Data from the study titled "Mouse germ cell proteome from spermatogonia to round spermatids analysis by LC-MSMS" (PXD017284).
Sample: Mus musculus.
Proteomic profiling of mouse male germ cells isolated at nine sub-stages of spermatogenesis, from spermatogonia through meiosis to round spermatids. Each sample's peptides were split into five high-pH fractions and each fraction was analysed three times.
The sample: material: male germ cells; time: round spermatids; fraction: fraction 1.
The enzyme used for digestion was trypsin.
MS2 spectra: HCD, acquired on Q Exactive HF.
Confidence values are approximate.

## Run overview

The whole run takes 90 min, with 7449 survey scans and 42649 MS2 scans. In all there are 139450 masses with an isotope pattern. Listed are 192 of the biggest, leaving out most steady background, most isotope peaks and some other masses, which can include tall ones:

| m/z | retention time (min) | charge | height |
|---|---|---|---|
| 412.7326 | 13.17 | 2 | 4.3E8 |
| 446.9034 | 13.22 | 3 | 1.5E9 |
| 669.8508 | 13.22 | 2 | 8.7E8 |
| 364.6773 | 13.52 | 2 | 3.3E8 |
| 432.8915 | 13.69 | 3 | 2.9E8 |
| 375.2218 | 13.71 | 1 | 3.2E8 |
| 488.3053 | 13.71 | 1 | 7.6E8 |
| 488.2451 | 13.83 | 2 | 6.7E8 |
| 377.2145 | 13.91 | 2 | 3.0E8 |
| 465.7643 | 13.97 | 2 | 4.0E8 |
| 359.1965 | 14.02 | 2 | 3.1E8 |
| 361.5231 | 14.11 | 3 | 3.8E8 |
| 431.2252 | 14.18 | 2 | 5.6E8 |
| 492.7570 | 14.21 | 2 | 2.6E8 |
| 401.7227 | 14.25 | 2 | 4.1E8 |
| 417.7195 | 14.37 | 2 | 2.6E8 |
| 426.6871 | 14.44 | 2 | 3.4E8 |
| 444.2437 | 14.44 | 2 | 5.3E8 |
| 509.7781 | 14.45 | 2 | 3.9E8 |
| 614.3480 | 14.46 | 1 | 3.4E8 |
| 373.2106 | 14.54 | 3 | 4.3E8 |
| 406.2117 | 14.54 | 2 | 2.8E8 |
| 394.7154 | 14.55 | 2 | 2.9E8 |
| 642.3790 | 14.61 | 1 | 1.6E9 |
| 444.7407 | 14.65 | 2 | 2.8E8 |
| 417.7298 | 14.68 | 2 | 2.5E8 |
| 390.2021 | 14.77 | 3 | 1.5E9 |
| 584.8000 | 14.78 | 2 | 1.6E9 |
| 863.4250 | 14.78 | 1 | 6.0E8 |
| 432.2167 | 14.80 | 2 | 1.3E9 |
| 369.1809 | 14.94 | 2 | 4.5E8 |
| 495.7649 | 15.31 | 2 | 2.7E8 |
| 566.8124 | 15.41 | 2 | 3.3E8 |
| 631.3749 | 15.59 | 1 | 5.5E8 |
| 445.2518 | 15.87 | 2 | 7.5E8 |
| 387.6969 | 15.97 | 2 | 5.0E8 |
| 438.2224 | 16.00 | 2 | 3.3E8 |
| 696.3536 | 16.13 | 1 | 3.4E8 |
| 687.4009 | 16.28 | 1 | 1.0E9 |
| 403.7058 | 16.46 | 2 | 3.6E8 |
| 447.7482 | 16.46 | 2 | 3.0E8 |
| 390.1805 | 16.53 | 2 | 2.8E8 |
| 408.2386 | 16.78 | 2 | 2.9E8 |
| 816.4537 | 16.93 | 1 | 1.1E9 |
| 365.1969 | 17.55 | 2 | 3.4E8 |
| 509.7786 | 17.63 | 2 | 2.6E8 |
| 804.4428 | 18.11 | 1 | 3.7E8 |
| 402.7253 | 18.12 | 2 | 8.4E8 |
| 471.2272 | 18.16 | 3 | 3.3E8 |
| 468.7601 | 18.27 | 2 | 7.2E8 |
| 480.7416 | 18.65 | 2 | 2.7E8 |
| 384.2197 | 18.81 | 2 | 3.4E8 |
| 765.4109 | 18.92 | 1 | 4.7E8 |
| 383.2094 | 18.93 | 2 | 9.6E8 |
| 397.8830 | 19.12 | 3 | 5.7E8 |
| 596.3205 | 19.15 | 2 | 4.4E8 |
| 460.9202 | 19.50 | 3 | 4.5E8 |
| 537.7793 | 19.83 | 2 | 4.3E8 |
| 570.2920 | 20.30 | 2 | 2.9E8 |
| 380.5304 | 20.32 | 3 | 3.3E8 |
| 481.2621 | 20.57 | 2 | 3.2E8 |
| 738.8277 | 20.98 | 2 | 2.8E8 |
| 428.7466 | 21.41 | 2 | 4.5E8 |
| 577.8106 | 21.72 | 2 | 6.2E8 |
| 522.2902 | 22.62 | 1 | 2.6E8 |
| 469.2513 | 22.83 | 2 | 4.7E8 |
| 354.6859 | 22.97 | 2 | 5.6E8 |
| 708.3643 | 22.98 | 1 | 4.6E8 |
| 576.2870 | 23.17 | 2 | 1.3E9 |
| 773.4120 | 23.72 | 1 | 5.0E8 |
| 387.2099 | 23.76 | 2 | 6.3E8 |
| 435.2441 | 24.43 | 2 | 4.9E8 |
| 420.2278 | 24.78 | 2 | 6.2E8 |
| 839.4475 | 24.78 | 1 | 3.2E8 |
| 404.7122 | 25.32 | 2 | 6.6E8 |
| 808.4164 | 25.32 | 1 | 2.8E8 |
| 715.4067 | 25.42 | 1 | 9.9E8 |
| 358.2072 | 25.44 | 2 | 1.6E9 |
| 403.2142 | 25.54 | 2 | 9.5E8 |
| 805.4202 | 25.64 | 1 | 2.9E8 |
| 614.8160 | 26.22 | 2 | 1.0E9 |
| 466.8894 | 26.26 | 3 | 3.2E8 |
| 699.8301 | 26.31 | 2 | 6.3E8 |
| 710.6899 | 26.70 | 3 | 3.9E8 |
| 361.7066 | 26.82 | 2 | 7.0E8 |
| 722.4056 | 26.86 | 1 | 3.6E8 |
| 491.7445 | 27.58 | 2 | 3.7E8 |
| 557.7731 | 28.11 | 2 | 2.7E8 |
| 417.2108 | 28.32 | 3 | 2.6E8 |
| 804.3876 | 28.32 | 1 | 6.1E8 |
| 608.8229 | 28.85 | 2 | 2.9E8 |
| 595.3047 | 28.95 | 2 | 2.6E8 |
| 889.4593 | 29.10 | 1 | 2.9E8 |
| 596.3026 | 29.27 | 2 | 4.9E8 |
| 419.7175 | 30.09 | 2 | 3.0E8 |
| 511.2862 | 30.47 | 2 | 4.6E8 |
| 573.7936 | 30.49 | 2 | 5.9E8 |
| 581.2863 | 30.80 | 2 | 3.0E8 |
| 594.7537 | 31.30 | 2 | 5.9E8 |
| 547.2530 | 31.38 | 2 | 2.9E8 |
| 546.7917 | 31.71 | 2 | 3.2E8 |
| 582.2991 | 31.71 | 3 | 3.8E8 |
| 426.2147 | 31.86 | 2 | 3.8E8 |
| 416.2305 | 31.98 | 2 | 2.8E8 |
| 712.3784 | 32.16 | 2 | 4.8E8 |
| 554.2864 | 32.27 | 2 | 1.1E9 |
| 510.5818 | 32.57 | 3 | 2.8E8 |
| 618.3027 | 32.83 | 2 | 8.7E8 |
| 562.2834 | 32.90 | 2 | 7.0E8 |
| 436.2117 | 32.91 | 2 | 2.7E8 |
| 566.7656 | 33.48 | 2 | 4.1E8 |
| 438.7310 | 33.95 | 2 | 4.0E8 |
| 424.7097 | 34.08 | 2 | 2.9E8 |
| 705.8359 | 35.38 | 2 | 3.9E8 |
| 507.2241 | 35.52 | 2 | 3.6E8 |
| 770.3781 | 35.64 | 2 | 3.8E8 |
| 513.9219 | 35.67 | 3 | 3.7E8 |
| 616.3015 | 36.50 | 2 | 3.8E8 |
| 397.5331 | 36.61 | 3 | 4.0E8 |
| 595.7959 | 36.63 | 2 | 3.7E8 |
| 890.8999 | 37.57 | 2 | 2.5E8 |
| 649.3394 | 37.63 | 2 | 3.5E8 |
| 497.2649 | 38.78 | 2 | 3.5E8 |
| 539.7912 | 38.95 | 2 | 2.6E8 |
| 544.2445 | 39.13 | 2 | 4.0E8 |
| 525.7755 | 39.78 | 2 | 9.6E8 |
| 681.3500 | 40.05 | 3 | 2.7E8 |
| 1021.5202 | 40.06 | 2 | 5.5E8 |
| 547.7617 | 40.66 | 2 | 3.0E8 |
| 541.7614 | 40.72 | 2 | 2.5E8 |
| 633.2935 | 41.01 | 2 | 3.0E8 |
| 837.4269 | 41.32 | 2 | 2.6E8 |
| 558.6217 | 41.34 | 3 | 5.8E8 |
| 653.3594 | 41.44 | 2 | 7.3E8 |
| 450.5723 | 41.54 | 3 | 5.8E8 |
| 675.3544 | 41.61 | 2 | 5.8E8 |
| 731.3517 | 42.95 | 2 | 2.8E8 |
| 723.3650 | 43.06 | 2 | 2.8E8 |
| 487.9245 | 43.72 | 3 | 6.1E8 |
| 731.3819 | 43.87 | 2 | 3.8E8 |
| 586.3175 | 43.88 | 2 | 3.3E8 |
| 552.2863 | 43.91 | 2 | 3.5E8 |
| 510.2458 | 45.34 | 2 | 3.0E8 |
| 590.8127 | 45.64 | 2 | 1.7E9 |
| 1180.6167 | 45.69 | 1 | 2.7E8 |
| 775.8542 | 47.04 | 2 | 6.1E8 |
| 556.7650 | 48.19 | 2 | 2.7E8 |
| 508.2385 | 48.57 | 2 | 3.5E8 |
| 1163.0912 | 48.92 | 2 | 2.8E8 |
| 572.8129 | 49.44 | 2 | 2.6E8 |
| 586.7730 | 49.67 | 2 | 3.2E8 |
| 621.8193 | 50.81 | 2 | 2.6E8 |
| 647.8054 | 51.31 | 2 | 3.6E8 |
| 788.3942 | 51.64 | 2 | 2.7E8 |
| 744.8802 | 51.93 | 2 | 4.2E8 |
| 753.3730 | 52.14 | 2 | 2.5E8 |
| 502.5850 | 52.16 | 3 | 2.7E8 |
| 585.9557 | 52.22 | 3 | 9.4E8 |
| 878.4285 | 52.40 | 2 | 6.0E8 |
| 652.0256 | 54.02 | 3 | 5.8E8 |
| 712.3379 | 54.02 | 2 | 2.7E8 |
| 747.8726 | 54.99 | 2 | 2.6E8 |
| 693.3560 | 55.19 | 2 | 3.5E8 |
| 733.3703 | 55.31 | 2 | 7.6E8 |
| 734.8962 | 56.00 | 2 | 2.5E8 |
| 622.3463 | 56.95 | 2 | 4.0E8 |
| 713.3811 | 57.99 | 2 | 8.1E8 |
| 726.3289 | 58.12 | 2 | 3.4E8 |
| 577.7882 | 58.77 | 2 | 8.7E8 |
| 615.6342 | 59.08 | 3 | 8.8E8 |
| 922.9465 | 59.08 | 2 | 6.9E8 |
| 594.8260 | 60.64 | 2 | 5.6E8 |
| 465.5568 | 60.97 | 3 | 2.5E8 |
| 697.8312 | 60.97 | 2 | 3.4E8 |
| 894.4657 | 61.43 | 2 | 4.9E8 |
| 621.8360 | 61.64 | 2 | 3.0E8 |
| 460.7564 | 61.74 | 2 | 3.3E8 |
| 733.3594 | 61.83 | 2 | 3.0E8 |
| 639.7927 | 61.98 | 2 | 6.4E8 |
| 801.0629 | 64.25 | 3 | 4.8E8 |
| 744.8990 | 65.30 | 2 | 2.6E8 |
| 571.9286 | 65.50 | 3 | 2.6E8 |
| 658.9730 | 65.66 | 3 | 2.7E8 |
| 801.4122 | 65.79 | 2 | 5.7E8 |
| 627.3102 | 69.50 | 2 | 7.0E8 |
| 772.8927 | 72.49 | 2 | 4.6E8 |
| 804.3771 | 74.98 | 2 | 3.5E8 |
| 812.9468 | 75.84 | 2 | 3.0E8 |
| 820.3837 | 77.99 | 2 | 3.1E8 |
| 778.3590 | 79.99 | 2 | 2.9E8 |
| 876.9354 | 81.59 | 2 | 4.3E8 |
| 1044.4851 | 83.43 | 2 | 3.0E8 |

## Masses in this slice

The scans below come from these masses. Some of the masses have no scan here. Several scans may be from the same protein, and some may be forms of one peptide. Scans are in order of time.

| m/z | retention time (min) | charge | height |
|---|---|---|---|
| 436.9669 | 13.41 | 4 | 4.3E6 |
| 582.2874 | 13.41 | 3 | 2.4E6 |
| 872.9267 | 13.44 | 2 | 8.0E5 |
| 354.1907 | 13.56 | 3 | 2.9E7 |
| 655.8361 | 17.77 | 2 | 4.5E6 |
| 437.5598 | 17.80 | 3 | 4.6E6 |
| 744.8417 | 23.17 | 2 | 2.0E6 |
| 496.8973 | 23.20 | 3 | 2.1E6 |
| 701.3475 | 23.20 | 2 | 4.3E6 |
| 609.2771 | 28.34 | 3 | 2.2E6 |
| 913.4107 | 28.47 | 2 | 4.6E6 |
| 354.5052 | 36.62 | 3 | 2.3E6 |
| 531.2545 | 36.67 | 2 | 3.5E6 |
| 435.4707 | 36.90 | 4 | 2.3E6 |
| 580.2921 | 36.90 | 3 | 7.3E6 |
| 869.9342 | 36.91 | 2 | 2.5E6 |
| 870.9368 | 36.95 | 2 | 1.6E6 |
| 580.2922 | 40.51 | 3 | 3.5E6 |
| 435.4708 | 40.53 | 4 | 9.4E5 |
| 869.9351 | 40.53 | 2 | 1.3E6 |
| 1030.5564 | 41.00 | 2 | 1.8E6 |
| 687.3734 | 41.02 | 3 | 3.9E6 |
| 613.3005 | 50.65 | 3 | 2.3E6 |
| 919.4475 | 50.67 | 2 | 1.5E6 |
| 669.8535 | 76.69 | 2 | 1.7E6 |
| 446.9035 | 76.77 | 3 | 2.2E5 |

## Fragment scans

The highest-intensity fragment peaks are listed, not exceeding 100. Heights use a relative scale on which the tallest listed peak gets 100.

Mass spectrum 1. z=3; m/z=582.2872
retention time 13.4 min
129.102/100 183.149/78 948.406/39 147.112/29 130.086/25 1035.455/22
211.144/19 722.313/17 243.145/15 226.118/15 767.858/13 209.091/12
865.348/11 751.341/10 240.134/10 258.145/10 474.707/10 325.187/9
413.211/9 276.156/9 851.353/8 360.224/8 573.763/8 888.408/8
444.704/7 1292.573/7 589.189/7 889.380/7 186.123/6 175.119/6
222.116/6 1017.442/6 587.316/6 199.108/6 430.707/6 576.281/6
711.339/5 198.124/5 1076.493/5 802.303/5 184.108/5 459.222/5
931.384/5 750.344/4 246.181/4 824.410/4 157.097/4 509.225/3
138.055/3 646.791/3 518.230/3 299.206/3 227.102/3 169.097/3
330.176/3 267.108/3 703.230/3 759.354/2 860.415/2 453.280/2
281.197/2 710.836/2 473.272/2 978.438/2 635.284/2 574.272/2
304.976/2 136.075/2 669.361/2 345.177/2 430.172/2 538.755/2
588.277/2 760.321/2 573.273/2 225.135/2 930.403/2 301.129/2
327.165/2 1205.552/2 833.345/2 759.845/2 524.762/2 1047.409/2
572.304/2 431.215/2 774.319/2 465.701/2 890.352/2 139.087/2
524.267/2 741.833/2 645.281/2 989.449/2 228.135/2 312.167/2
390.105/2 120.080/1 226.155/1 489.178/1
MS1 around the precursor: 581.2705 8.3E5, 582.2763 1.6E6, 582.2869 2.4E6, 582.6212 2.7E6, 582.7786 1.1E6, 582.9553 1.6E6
Ion assignments:
129.102 → y(1)-18
183.149 → a(2)
948.406 → y(8)
147.112 → y(1)
130.086 → y(1)-17
211.144 → b(2)
722.313 → y(6)
243.145 → int NK
767.858 → y(13)^2
209.091 → int PE-18
240.134 → int EK-18
258.145 → int EK
474.707 → y(8)^2
325.187 → b(3)
851.353 → y(7)
360.224 → y(3)
1292.573 → y(11)
589.189 → int PESC(+57.02)D
199.108 → int PE-28
576.281 → precursor-18^3
1076.493 → y(9)
459.222 → int NKSE
931.384 → y(8)-17
750.344 → b(13)^2
246.181 → y(2)
824.410 → y(14)^2
646.791 → y(11)^2
227.102 → int PE
330.176 → int NKS
703.230 → int PESC(+57.02)DN
759.354 → y(13)-17^2
453.280 → b(4)
710.836 → y(12)^2
473.272 → int KSEK
635.284 → y(5)
669.361 → b(6)
345.177 → int KSE
538.755 → y(9)^2
930.403 → y(8)-18
327.165 → int KSE-18
1205.552 → y(10)
833.345 → y(7)-18
465.701 → y(8)-18^2
741.833 → b(13)-17^2
228.135 → int IN
312.167 → int NKS-18
390.105 → int C(+57.02)DN
226.155 → int KP
489.178 → int C(+57.02)DNV
Putative peptide: PINKSEKPESC(+57.02)DNVK - high
Source protein: Kinesin-like protein KIF3A (Kif3a, P28741)

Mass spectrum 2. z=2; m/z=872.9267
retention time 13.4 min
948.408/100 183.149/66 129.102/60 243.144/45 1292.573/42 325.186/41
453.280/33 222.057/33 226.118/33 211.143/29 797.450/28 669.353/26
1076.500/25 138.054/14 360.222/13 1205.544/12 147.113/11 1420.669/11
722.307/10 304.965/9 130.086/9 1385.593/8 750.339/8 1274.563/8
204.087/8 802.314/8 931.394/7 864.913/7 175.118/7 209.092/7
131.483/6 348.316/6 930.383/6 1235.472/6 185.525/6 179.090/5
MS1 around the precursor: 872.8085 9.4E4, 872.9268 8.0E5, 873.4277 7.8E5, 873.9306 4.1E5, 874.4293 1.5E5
Same neutral mass as scan 1, in a different charge state and at about the same time. Shared peaks include scan 1's b(13)^2, y(1), y(3), y(6), y(8), y(9), y(10) and y(11).
Ion assignments:
948.408 → y(8)
183.149 → a(2)
129.102 → y(1)-18
243.144 → int NK
1292.573 → y(11)
325.186 → b(3)
453.280 → b(4)
211.143 → b(2)
797.450 → b(7)
669.353 → b(6)
1076.500 → y(9)
360.222 → y(3)
1205.544 → y(10)
147.113 → y(1)
1420.669 → y(12)
722.307 → y(6)
130.086 → y(1)-17
750.339 → b(13)^2
1274.563 → y(11)-18
Putative peptide: PINKSEKPESC(+57.02)DNVK - high
Source protein: Kinesin-like protein KIF3A (Kif3a, P28741)

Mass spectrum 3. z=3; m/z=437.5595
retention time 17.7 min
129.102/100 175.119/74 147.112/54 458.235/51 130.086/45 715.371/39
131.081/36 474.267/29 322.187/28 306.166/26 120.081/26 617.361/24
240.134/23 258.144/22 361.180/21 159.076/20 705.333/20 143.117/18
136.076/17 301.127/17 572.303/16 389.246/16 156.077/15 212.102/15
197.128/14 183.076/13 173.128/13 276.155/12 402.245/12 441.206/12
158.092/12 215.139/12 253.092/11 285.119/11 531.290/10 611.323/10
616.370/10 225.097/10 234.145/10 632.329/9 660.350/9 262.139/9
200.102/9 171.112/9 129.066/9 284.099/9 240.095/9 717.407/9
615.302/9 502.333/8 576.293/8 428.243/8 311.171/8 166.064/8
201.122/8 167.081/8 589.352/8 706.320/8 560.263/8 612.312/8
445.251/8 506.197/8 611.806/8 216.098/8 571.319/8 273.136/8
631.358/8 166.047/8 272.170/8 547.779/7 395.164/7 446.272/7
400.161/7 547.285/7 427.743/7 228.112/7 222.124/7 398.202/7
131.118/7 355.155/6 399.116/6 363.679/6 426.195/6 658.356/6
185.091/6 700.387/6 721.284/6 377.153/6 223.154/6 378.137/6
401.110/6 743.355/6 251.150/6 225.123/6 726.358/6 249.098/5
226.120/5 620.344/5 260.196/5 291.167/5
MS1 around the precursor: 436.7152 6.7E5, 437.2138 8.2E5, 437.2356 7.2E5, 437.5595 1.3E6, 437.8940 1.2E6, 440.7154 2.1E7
Ion assignments:
129.102 → y(1)-18
147.112 → y(1)
130.086 → y(1)-17
258.144 → y(2)-18
389.246 → y(3)
183.076 → b(2)-17
276.155 → y(2)
611.323 → y(10)-18^2
200.102 → b(2)
717.407 → y(6)
502.333 → y(4)
589.352 → y(5)
612.312 → y(10)-17^2 M+1
611.806 → y(10)-17^2
547.779 → y(9)-17^2
547.285 → y(9)-18^2
427.743 → y(7)^2
700.387 → y(6)-17
Putative peptide: AQQEHQSLLEK - high
Source protein: Kinesin-like protein KIF3A (Kif3a, P28741)
Probably co-isolated: SAGSIPGER, charge 2, m/z 437.22; its peaks: b(2) 159.076, y(1) 175.119, b(3) 216.098, y(3) 361.180, y(4) 458.235, y(5) 571.319, y(7) 715.371

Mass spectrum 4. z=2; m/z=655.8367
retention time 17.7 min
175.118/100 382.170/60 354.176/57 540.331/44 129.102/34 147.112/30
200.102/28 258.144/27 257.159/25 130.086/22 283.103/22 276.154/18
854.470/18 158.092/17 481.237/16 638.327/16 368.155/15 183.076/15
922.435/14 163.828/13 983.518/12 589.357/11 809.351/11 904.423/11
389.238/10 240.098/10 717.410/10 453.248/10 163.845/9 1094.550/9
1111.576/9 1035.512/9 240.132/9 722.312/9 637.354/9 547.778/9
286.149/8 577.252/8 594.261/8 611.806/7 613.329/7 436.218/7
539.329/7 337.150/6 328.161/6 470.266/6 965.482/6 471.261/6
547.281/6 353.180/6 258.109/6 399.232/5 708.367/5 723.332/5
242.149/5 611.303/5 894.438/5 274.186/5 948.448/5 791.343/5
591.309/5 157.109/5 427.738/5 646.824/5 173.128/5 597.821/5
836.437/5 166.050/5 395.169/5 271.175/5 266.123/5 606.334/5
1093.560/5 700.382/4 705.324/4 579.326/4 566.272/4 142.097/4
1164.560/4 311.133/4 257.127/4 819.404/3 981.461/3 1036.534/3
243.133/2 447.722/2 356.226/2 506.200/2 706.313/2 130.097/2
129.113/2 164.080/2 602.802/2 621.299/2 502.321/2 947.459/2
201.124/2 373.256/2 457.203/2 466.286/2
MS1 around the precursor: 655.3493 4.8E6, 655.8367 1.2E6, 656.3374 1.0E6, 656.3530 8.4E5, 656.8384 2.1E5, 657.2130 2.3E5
Same neutral mass as scan 3, in a different charge state and at about the same time. Recurring here: that scan's b(2), y(1), y(2), y(3), y(4), y(5), y(6) and y(7)^2.
Ion assignments:
129.102 → y(1)-18
147.112 → y(1)
200.102 → b(2)
258.144 → y(2)-18
130.086 → y(1)-17
276.154 → y(2)
854.470 → y(7)
183.076 → b(2)-17
922.435 → b(8)
983.518 → y(8)
589.357 → y(5)
809.351 → b(7)
904.423 → b(8)-18
389.238 → y(3)
717.410 → y(6)
1094.550 → y(9)-17
1111.576 → y(9)
1035.512 → b(9)
722.312 → b(6)
547.778 → y(9)-17^2
594.261 → b(5)
611.806 → y(10)-17^2
328.161 → b(3)
547.281 → y(9)-18^2
894.438 → a(8)
791.343 → b(7)-18
427.738 → y(7)^2
395.169 → int QEH
1093.560 → y(9)-18
700.382 → y(6)-17
1164.560 → b(10)
311.133 → b(3)-17
502.321 → y(4)
457.203 → b(4)
Putative peptide: AQQEHQSLLEK - high
Source protein: Kinesin-like protein KIF3A (Kif3a, P28741)

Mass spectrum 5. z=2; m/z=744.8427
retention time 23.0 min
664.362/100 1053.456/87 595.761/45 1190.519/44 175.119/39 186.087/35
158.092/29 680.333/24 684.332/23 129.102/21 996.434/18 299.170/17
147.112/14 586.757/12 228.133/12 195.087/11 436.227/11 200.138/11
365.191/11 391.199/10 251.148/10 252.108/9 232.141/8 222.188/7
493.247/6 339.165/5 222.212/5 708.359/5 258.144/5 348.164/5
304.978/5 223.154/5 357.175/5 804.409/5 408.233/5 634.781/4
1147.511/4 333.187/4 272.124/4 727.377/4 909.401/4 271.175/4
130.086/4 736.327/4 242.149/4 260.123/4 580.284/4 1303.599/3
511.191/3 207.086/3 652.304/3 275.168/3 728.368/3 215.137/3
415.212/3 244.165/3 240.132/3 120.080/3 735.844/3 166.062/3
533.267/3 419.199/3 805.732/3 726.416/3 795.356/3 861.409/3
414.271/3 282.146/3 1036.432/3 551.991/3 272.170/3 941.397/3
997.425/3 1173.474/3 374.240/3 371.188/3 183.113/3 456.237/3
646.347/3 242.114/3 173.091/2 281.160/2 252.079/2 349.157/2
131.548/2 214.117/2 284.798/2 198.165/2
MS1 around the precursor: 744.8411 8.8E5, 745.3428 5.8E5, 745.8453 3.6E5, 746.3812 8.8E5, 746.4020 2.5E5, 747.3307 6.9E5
Ion assignments:
1053.456 → y(10)
595.761 → y(11)^2
1190.519 → y(11)
175.119 → y(1)
186.087 → b(2)
158.092 → a(2)
680.333 → y(6)
996.434 → y(9)
299.170 → b(3)
586.757 → y(11)-18^2
195.087 → int HG
436.227 → b(4)
251.148 → int LH
493.247 → b(5)
223.154 → int LH-28
408.233 → a(4)
909.401 → y(8)
271.175 → a(3)
736.327 → precursor-17^2
580.284 → b(6)
1303.599 → y(12)
652.304 → y(12)^2
120.080 → imm F
735.844 → precursor-18^2
533.267 → y(5)
419.199 → b(4)-17
795.356 → y(7)
282.146 → b(3)-17
1036.432 → y(10)-17
281.160 → b(3)-18
Putative peptide: NALHGSNDFAASER - high
Source protein: Nucleoside diphosphate kinase homolog 5 (Nme5, Q99MH5)

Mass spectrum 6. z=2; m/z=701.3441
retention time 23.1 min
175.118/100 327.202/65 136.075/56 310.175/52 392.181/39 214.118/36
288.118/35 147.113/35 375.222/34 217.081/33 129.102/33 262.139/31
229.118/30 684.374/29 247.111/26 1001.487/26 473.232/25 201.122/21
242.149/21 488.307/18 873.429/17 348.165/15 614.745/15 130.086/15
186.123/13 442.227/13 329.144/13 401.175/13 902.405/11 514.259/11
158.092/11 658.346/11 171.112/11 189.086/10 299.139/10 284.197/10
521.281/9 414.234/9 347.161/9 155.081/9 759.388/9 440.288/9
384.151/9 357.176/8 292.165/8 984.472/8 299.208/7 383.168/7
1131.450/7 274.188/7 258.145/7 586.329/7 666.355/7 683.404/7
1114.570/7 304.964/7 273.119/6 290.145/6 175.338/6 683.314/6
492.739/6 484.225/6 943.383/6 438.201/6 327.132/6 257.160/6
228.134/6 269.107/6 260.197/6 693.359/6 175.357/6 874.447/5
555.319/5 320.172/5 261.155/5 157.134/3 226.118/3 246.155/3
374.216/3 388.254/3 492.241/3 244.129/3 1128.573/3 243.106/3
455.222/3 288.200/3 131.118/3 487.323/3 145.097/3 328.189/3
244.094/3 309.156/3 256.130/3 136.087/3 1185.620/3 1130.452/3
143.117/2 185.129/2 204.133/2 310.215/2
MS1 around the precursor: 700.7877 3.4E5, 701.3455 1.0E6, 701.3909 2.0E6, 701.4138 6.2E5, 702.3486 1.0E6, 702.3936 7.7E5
Ion assignments:
175.118 → y(1)
288.118 → b(3)
217.081 → b(2)
1001.487 → y(8)
873.429 → y(7)
442.227 → int EAIQ
158.092 → y(1)-17
658.346 → y(5)
189.086 → a(2)
521.281 → y(4)
759.388 → y(6)
1114.570 → y(9)
492.739 → y(8)-17^2
246.155 → y(2)
374.216 → y(3)
492.241 → y(8)-18^2
Putative peptide: SEAIQNTHFQAR - high
Source protein: Focadhesin (Focad, A2AKG8)

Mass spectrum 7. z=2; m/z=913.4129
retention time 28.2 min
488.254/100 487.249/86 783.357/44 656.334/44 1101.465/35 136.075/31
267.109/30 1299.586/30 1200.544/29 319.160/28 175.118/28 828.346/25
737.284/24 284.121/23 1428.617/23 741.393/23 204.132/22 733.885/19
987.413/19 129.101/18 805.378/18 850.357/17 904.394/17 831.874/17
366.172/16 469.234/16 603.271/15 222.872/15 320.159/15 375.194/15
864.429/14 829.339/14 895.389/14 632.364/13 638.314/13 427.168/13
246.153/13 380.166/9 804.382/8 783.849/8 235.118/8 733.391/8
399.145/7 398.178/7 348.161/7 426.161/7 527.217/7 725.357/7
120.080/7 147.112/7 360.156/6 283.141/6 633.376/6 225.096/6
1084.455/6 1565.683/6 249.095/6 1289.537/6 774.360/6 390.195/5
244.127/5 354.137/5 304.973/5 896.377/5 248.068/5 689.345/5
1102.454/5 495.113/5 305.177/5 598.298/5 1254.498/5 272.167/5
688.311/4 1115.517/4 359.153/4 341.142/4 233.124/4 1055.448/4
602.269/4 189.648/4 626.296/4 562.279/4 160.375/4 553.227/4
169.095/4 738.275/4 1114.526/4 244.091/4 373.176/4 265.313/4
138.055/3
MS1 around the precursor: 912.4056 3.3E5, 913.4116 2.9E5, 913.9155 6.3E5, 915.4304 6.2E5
Ion assignments:
783.357 → y(13)^2
1101.465 → y(9)
136.075 → imm Y
1299.586 → y(11)
1200.544 → y(10)
175.118 → y(1)
737.284 → y(6)
1428.617 → y(12)
987.413 → y(8)
850.357 → y(7)
904.394 → precursor-18^2
831.874 → y(14)^2
366.172 → int HEV
375.194 → y(3)
246.153 → y(2)
380.166 → b(3)-18
398.178 → b(3)
348.161 → int HEV-18
527.217 → b(4)
725.357 → b(6)
1084.455 → y(9)-17
1565.683 → y(13)
774.360 → y(13)-18^2
233.124 → a(2)
626.296 → b(5)
Putative peptide: YPHEVVNHLSC(+57.02)DEAR - high
Source protein: Sperm acrosome-associated protein 9 (Spaca9, Q7TPM5)

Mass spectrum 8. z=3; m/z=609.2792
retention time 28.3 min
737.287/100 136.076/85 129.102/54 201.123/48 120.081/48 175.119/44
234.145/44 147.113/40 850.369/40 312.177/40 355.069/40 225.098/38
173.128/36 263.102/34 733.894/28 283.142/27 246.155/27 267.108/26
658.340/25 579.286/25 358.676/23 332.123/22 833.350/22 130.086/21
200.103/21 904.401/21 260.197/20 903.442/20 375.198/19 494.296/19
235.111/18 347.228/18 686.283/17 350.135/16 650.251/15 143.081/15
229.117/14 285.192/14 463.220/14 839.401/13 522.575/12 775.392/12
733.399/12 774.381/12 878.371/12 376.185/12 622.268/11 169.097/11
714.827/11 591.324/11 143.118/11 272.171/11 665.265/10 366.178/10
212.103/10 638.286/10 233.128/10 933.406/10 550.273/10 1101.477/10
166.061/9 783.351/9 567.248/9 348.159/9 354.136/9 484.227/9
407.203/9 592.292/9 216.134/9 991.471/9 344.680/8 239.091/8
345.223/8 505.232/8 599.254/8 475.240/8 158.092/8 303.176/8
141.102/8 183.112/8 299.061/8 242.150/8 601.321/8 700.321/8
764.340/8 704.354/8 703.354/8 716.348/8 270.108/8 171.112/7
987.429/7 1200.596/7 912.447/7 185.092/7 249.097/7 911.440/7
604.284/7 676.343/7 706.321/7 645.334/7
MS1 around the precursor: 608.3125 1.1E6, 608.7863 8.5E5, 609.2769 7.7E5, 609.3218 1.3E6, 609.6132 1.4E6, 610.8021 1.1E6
The same neutral mass as scan 7, at another charge and at about the same time. The peaks in common include scan 7's y(1), y(2), y(3), y(6), y(7), y(8), y(9) and y(13)^2.
Ion assignments:
737.287 → y(6)
136.076 → imm Y
175.119 → y(1)
850.369 → y(7)
246.155 → y(2)
833.350 → y(7)-17
375.198 → y(3)
650.251 → y(5)
839.401 → b(7)
522.575 → y(13)^3
714.827 → y(12)^2
366.178 → int HEV
233.128 → a(2)
1101.477 → y(9)
783.351 → y(13)^2
158.092 → y(1)-17
987.429 → y(8)
676.343 → int PHEVVN
706.321 → y(12)-17^2
Putative peptide: YPHEVVNHLSC(+57.02)DEAR - high
Source protein: Sperm acrosome-associated protein 9 (Spaca9, Q7TPM5)

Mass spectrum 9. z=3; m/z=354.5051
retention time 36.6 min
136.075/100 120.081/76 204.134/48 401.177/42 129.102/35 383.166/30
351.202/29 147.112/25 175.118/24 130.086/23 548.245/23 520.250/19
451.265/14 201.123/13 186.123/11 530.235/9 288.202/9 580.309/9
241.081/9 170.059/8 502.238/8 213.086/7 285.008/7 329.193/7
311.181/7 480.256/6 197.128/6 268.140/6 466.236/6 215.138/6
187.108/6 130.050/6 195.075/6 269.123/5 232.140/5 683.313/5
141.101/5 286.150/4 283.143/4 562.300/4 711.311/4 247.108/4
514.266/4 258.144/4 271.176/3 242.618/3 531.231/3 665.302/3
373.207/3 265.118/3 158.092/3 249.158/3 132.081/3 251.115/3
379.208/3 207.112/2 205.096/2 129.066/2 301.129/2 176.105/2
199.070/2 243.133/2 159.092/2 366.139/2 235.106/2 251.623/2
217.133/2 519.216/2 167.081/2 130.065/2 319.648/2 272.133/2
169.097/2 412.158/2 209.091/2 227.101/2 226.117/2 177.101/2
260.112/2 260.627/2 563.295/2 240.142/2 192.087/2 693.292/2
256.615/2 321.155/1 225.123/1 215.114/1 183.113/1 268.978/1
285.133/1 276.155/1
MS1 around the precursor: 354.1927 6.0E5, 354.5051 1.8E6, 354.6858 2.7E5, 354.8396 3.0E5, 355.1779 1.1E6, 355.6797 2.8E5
Ion assignments:
136.075 → imm Y
120.081 → imm F
204.134 → y(2)
401.177 → b(3)
129.102 → y(1)-18
383.166 → b(3)-18
351.202 → y(3)
147.112 → y(1)
130.086 → y(1)-17
548.245 → b(4)
520.250 → a(4)
186.123 → y(2)-18
530.235 → b(4)-18
268.140 → b(2)-18
187.108 → y(2)-17
269.123 → b(2)-17
683.313 → a(5)
286.150 → b(2)
711.311 → b(5)
514.266 → y(4)
205.096 → int FG
176.105 → y(3)^2
272.133 → int RD
177.101 → int FG-28
192.087 → b(3)-18^2
693.292 → b(5)-18
Putative peptide: ERDFYFGK - high
Source protein: Microtubule-associated protein RP/EB family member 1 (Mapre1, Q61166) (or a close relative)

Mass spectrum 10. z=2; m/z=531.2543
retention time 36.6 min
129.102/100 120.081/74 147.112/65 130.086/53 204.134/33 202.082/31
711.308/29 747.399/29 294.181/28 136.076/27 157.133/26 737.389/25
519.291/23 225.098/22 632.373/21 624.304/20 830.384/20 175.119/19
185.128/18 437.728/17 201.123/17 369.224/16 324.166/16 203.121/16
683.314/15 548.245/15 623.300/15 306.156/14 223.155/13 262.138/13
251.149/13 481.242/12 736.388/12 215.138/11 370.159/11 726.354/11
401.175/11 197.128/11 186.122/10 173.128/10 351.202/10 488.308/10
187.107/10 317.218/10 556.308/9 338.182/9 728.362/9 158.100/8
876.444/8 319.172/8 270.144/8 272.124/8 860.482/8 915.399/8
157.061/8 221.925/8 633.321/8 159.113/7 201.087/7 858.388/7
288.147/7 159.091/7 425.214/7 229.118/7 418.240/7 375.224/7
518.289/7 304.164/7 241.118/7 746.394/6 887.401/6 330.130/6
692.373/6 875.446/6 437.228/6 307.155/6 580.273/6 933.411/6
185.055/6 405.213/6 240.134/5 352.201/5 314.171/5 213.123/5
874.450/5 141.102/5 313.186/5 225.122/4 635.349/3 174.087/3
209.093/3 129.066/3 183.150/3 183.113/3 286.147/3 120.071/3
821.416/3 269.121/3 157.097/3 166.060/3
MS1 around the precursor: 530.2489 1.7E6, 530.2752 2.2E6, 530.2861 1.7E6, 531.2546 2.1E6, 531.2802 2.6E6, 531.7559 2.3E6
The same neutral mass as scan 9, at another charge and at about the same time. Shared peaks include that scan's b(2), b(3), b(4), b(5), y(1), y(2) and y(3).
Ion assignments:
129.102 → y(1)-18
120.081 → imm F
147.112 → y(1)
130.086 → y(1)-17
204.134 → y(2)
711.308 → b(5)
136.076 → imm Y
683.314 → a(5)
548.245 → b(4)
401.175 → b(3)
186.122 → y(2)-18
351.202 → y(3)
187.107 → y(2)-17
915.399 → b(7)
887.401 → a(7)
286.147 → b(2)
269.121 → b(2)-17
Putative peptide: ERDFYFGK - high
Source protein: Microtubule-associated protein RP/EB family member 1 (Mapre1, Q61166) (or a close relative)

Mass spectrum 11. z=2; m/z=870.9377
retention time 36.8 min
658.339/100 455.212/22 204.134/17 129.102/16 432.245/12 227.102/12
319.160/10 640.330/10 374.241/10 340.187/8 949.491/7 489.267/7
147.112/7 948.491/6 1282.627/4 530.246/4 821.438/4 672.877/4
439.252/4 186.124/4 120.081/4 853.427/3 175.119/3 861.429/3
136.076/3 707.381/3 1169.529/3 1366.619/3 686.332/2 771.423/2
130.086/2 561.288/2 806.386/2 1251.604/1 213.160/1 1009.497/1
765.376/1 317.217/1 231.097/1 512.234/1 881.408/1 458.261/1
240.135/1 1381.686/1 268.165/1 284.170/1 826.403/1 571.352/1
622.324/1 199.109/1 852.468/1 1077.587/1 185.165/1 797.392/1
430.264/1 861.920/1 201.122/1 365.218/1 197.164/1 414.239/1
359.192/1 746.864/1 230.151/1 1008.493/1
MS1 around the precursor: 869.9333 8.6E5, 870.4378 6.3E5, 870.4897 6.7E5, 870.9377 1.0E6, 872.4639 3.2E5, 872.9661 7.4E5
Ion assignments:
204.134 → y(2)
129.102 → y(1)-18
374.241 → y(4)
489.267 → y(5)
147.112 → y(1)
186.124 → y(2)-18
120.081 → imm F
861.429 → precursor-17^2
130.086 → y(1)-17
561.288 → b(9)^2
1009.497 → y(9) M+1
765.376 → y(7)
317.217 → y(3)
458.261 → b(4)
571.352 → b(5)
430.264 → a(4)
359.192 → b(3)
746.864 → y(13)-17^2
230.151 → b(2)
1008.493 → y(9)
Putative peptide: KTEVLC(+57.02)KDFEDGIGK with an M+2 precursor - high
Source protein: Carnitine O-palmitoyltransferase 2, mitochondrial (Cpt2, P52825) (or a close relative)

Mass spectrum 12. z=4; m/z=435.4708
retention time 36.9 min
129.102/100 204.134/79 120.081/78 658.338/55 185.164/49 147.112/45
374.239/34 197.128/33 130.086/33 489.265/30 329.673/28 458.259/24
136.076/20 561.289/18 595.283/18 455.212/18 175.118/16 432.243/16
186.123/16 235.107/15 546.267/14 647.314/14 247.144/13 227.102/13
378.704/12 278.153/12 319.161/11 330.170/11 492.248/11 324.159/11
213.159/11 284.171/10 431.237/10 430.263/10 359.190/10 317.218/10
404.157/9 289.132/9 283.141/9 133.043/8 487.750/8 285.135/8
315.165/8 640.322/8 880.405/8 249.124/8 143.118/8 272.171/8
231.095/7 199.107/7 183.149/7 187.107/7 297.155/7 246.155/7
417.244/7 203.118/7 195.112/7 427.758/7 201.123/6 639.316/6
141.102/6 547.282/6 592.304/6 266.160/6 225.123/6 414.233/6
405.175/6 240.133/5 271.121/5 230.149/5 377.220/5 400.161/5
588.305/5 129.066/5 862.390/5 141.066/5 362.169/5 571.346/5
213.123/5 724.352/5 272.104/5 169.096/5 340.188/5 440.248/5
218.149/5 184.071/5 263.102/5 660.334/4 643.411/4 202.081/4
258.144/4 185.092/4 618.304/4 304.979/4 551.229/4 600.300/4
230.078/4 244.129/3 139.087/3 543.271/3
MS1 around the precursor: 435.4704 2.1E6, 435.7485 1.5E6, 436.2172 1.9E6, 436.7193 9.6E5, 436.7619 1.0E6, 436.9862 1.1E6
Ion assignments:
129.102 → y(1)-18
204.134 → y(2)
120.081 → imm F
147.112 → y(1)
374.239 → y(4)
130.086 → y(1)-17
489.265 → y(5)
458.259 → b(4)
561.289 → b(9)^2
186.123 → y(2)-18
430.263 → a(4)
359.190 → b(3)
317.218 → y(3)
404.157 → int C(+57.02)KD
133.043 → imm C(cam)
487.750 → b(8)^2
880.405 → y(8)
187.107 → y(2)-17
230.149 → b(2)
862.390 → y(8)-18
571.346 → b(5)
213.123 → b(2)-17
440.248 → b(4)-18
618.304 → y(6)
551.229 → int C(+57.02)KDF
600.300 → y(6)-18
Putative peptide: KTEVLC(+57.02)KDFEDGIGK - high
Source protein: Carnitine O-palmitoyltransferase 2, mitochondrial (Cpt2, P52825) (or a close relative)

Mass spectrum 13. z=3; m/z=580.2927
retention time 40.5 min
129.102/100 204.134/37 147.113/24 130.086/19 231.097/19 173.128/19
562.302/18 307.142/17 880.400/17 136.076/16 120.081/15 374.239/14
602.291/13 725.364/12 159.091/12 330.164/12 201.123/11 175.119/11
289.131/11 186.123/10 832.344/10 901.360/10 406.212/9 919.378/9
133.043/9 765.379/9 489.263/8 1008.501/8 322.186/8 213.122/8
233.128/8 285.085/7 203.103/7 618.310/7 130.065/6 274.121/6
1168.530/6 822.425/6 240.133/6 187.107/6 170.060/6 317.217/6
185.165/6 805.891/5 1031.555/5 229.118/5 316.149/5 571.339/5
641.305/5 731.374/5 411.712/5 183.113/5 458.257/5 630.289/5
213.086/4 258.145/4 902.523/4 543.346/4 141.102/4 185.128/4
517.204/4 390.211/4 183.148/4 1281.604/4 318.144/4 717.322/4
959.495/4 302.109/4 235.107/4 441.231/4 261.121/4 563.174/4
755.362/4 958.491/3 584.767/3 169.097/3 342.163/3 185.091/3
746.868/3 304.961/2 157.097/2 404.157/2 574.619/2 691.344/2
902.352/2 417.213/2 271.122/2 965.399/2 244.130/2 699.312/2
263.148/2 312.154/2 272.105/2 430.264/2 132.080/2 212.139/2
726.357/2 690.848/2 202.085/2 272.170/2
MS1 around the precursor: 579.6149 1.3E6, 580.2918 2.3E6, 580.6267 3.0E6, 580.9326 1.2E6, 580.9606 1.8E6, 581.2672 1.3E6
Same neutral mass as scan 12, in a different charge state, but 4 min later. Recurring here: scan 12's b(5), y(1), y(2), y(3), y(4), y(5), y(6) and y(8).
Ion assignments:
129.102 → y(1)-18
204.134 → y(2)
147.113 → y(1)
130.086 → y(1)-17
880.400 → y(8)
120.081 → imm F
374.239 → y(4)
330.164 → int TEV
186.123 → y(2)-18
133.043 → imm C(cam)
765.379 → y(7)
489.263 → y(5)
1008.501 → y(9)
213.122 → b(2)-17
618.310 → y(6)
1168.530 → y(10)
187.107 → y(2)-17
317.217 → y(3)
805.891 → y(14)^2
571.339 → b(5)
641.305 → y(11)^2
731.374 → b(6)
458.257 → b(4)
543.346 → a(5)
1281.604 → y(11)
441.231 → b(4)-17
755.362 → y(13)^2
584.767 → y(10)^2
342.163 → b(3)-17
404.157 → int C(+57.02)KD
574.619 → precursor-17^3
691.344 → y(12)^2 M+1
312.154 → int TEV-18
430.264 → a(4)
212.139 → b(2)-18
690.848 → y(12)^2
Putative peptide: KTEVLC(+57.02)KDFEDGIGK - high
Source protein: Carnitine O-palmitoyltransferase 2, mitochondrial (Cpt2, P52825) (or a close relative)

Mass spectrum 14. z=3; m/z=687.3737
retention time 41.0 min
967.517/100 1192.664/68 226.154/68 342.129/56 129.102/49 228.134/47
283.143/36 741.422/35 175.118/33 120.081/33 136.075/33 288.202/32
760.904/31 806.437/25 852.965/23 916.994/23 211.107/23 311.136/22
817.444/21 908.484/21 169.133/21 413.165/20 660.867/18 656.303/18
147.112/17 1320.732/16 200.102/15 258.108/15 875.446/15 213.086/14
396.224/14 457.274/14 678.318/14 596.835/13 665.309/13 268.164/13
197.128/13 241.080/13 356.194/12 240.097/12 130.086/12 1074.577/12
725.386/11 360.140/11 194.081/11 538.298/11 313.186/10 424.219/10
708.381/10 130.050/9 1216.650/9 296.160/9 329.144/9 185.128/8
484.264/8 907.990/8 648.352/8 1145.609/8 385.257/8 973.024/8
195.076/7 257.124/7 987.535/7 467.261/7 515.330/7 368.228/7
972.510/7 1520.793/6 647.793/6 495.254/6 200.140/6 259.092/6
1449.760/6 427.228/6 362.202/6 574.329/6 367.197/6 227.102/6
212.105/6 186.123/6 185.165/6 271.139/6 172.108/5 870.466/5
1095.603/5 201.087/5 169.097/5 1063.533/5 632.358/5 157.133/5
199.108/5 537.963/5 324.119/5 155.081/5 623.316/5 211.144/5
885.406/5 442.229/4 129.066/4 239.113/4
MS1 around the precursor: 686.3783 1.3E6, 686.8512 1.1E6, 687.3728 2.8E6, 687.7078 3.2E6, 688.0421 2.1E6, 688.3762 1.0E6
Ion assignments:
967.517 → y(8)
1192.664 → y(10)
226.154 → int PK
228.134 → b(2)
741.422 → y(6)
175.118 → y(1)
288.202 → y(2)
760.904 → y(14)^2
852.965 → y(16)^2
916.994 → y(17)^2
211.107 → b(2)-17
817.444 → y(15)^2
908.484 → y(17)-17^2
660.867 → y(12)^2
1320.732 → y(12)
200.102 → int QA
258.108 → int EQ
596.835 → y(10)^2
356.194 → b(3)
240.097 → int EQ-18
725.386 → y(13)^2
538.298 → b(11)-18^2
313.186 → int QAL
329.144 → int AEGA
185.128 → int AL
484.264 → y(8)^2
907.990 → y(17)-18^2
257.124 → int QQ
515.330 → y(4)
972.510 → y(18)-17^2
1520.793 → y(14)
200.140 → a(2)
1449.760 → y(13)
427.228 → b(4)
227.102 → int PE
172.108 → int QA-28
870.466 → y(7)
1095.603 → y(9)
201.087 → int AE
169.097 → int AP
632.358 → y(11)^2
157.133 → int AL-28
199.108 → int PE-28
129.066 → int GA
Putative peptide: VQQALAEGAPKPEPEQVIR - high
Source protein: Isoform 2 of Probable E3 ubiquitin-protein ligase DTX2 (Dtx2, Q8R3P2-2)

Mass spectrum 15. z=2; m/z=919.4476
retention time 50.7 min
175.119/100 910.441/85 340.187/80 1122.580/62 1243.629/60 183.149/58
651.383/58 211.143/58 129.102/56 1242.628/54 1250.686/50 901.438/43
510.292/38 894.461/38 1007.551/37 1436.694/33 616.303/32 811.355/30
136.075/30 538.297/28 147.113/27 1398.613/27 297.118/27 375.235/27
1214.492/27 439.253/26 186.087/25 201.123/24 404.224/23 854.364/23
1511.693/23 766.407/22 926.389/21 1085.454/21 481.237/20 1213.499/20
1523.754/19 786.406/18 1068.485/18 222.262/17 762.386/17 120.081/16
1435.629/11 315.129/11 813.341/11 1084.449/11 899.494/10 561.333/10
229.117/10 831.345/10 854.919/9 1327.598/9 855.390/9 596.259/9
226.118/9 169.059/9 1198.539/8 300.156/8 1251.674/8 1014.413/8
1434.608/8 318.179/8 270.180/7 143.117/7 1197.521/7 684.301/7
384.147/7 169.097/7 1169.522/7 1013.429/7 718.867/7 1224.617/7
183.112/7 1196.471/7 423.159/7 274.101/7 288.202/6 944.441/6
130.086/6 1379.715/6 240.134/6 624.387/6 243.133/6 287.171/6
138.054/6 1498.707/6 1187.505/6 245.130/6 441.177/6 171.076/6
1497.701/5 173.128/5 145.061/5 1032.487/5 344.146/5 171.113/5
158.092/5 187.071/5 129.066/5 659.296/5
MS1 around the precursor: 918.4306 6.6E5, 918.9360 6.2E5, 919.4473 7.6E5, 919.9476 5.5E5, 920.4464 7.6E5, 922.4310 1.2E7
Ion assignments:
175.119 → y(1)
910.441 → precursor-18^2
1122.580 → y(9)
651.383 → y(5)
1250.686 → y(10)
894.461 → y(7)
1007.551 → y(8)
136.075 → imm Y
538.297 → y(4)
297.118 → b(3)-18
375.235 → y(3)
766.407 → y(6)
1523.754 → y(13)
762.386 → y(13)^2
315.129 → b(3)
813.341 → b(8)-18
831.345 → b(8)
854.919 → y(15)^2
169.059 → b(2)-18
384.147 → b(4)-18
1169.522 → b(11)-18
718.867 → y(12)^2
274.101 → int SGE
288.202 → y(2)
944.441 → b(9)
1379.715 → y(11)
1187.505 → b(11)
441.177 → b(5)-18
158.092 → y(1)-17
187.071 → b(2)
Putative peptide: EGQSGEKDIQDIYSIR - high
Source protein: Focadhesin (Focad, A2AKG8)

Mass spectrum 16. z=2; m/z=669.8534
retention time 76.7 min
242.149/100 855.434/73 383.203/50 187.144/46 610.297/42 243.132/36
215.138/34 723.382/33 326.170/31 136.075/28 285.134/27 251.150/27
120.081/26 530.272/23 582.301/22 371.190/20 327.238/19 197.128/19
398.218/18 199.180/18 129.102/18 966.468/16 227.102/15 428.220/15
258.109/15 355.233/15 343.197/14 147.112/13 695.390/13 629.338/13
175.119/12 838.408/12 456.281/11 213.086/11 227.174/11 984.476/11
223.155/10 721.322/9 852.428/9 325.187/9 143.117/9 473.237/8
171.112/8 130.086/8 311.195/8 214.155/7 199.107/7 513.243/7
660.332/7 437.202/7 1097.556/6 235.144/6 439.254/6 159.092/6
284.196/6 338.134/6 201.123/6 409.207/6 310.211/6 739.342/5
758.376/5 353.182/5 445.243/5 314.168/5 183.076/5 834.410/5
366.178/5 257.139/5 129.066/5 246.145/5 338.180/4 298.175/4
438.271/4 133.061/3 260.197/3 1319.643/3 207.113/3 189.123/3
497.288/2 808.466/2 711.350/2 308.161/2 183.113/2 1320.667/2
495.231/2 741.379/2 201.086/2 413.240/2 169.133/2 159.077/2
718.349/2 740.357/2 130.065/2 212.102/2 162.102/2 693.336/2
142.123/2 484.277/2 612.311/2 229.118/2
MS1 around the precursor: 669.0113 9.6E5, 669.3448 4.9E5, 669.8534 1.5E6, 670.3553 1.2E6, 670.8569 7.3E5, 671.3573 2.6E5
Ion assignments:
242.149 → b(3)
855.434 → y(7)
383.203 → y(3)
610.297 → int PEVFH
723.382 → int PEVFHL
326.170 → int PEV
120.081 → imm F
530.272 → y(4)
327.238 → a(4)
398.218 → int FHL
966.468 → y(8)-18
428.220 → y(7)^2
355.233 → b(4)
629.338 → y(5)
838.408 → y(7)-17
456.281 → a(5)
984.476 → y(8)
473.237 → int PEVF
214.155 → a(3)
513.243 → y(4)-17
1097.556 → y(9)
284.196 → int GLL
758.376 → y(6)
366.178 → y(3)-17
129.066 → b(2)
246.145 → y(2)
133.061 → y(1)
497.288 → int VFHL
308.161 → int PEV-18
413.240 → int GLLE
484.277 → b(5)
612.311 → y(5)-17
229.118 → y(2)-17
Putative peptide: AGLLEPEVFHLN - high
Source protein: Carnitine O-palmitoyltransferase 2, mitochondrial (Cpt2, P52825)

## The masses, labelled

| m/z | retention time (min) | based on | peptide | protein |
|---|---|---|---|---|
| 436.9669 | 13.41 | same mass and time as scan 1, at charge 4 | PINKSEKPESC(+57.02)DNVK | Kif3a |
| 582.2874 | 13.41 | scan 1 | PINKSEKPESC(+57.02)DNVK | Kif3a |
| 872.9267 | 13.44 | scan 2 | PINKSEKPESC(+57.02)DNVK | Kif3a |
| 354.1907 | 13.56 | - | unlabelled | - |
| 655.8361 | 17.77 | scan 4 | AQQEHQSLLEK | Kif3a |
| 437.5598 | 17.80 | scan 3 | AQQEHQSLLEK | Kif3a |
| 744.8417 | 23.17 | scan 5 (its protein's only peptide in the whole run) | NALHGSNDFAASER | Nme5 (rests on one peptide) |
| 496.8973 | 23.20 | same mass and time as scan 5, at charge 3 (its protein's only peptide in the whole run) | NALHGSNDFAASER | Nme5 (rests on one peptide) |
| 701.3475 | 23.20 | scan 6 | SEAIQNTHFQAR | Focad |
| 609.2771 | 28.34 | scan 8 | YPHEVVNHLSC(+57.02)DEAR | Spaca9 |
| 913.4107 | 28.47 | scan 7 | YPHEVVNHLSC(+57.02)DEAR | Spaca9 |
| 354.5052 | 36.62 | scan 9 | ERDFYFGK | Mapre1 (or a close relative) |
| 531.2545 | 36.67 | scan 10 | ERDFYFGK | Mapre1 (or a close relative) |
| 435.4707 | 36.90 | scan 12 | KTEVLC(+57.02)KDFEDGIGK | Cpt2 (or a close relative) |
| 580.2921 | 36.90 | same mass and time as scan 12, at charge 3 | KTEVLC(+57.02)KDFEDGIGK | Cpt2 (or a close relative) |
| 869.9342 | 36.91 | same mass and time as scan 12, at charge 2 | KTEVLC(+57.02)KDFEDGIGK | Cpt2 (or a close relative) |
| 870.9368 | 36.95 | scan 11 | KTEVLC(+57.02)KDFEDGIGK with an M+2 precursor | Cpt2 (or a close relative) |
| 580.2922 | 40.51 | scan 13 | KTEVLC(+57.02)KDFEDGIGK | Cpt2 (or a close relative) |
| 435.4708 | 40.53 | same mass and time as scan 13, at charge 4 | KTEVLC(+57.02)KDFEDGIGK | Cpt2 (or a close relative) |
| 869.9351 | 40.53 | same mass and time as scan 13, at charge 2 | KTEVLC(+57.02)KDFEDGIGK | Cpt2 (or a close relative) |
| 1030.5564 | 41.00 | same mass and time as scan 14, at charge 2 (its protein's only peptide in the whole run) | VQQALAEGAPKPEPEQVIR | Dtx2 (rests on one peptide) |
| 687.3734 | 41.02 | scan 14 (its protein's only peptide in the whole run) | VQQALAEGAPKPEPEQVIR | Dtx2 (rests on one peptide) |
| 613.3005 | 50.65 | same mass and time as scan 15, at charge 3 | EGQSGEKDIQDIYSIR | Focad |
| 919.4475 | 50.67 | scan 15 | EGQSGEKDIQDIYSIR | Focad |
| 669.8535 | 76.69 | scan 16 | AGLLEPEVFHLN | Cpt2 |
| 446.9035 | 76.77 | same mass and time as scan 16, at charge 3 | AGLLEPEVFHLN | Cpt2 |

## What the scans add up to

- Scans 1, 2, 3 and 4: 2 peptides of Kinesin-like protein KIF3A (Kif3a, P28741). These scans cover residues 2-16 and 463-473 of its 701 residues.
- Scans 6 and 15: 2 peptides of Focadhesin (Focad, A2AKG8). These scans cover residues 116-131 and 1292-1303 of its 1798 residues.
- Scans 11, 12, 13 and 16: 2 peptides of Carnitine O-palmitoyltransferase 2, mitochondrial (Cpt2, P52825). These scans cover residues 79-93 and 168-179 of its 658 residues. 1 of the peptides could also come from a close relative.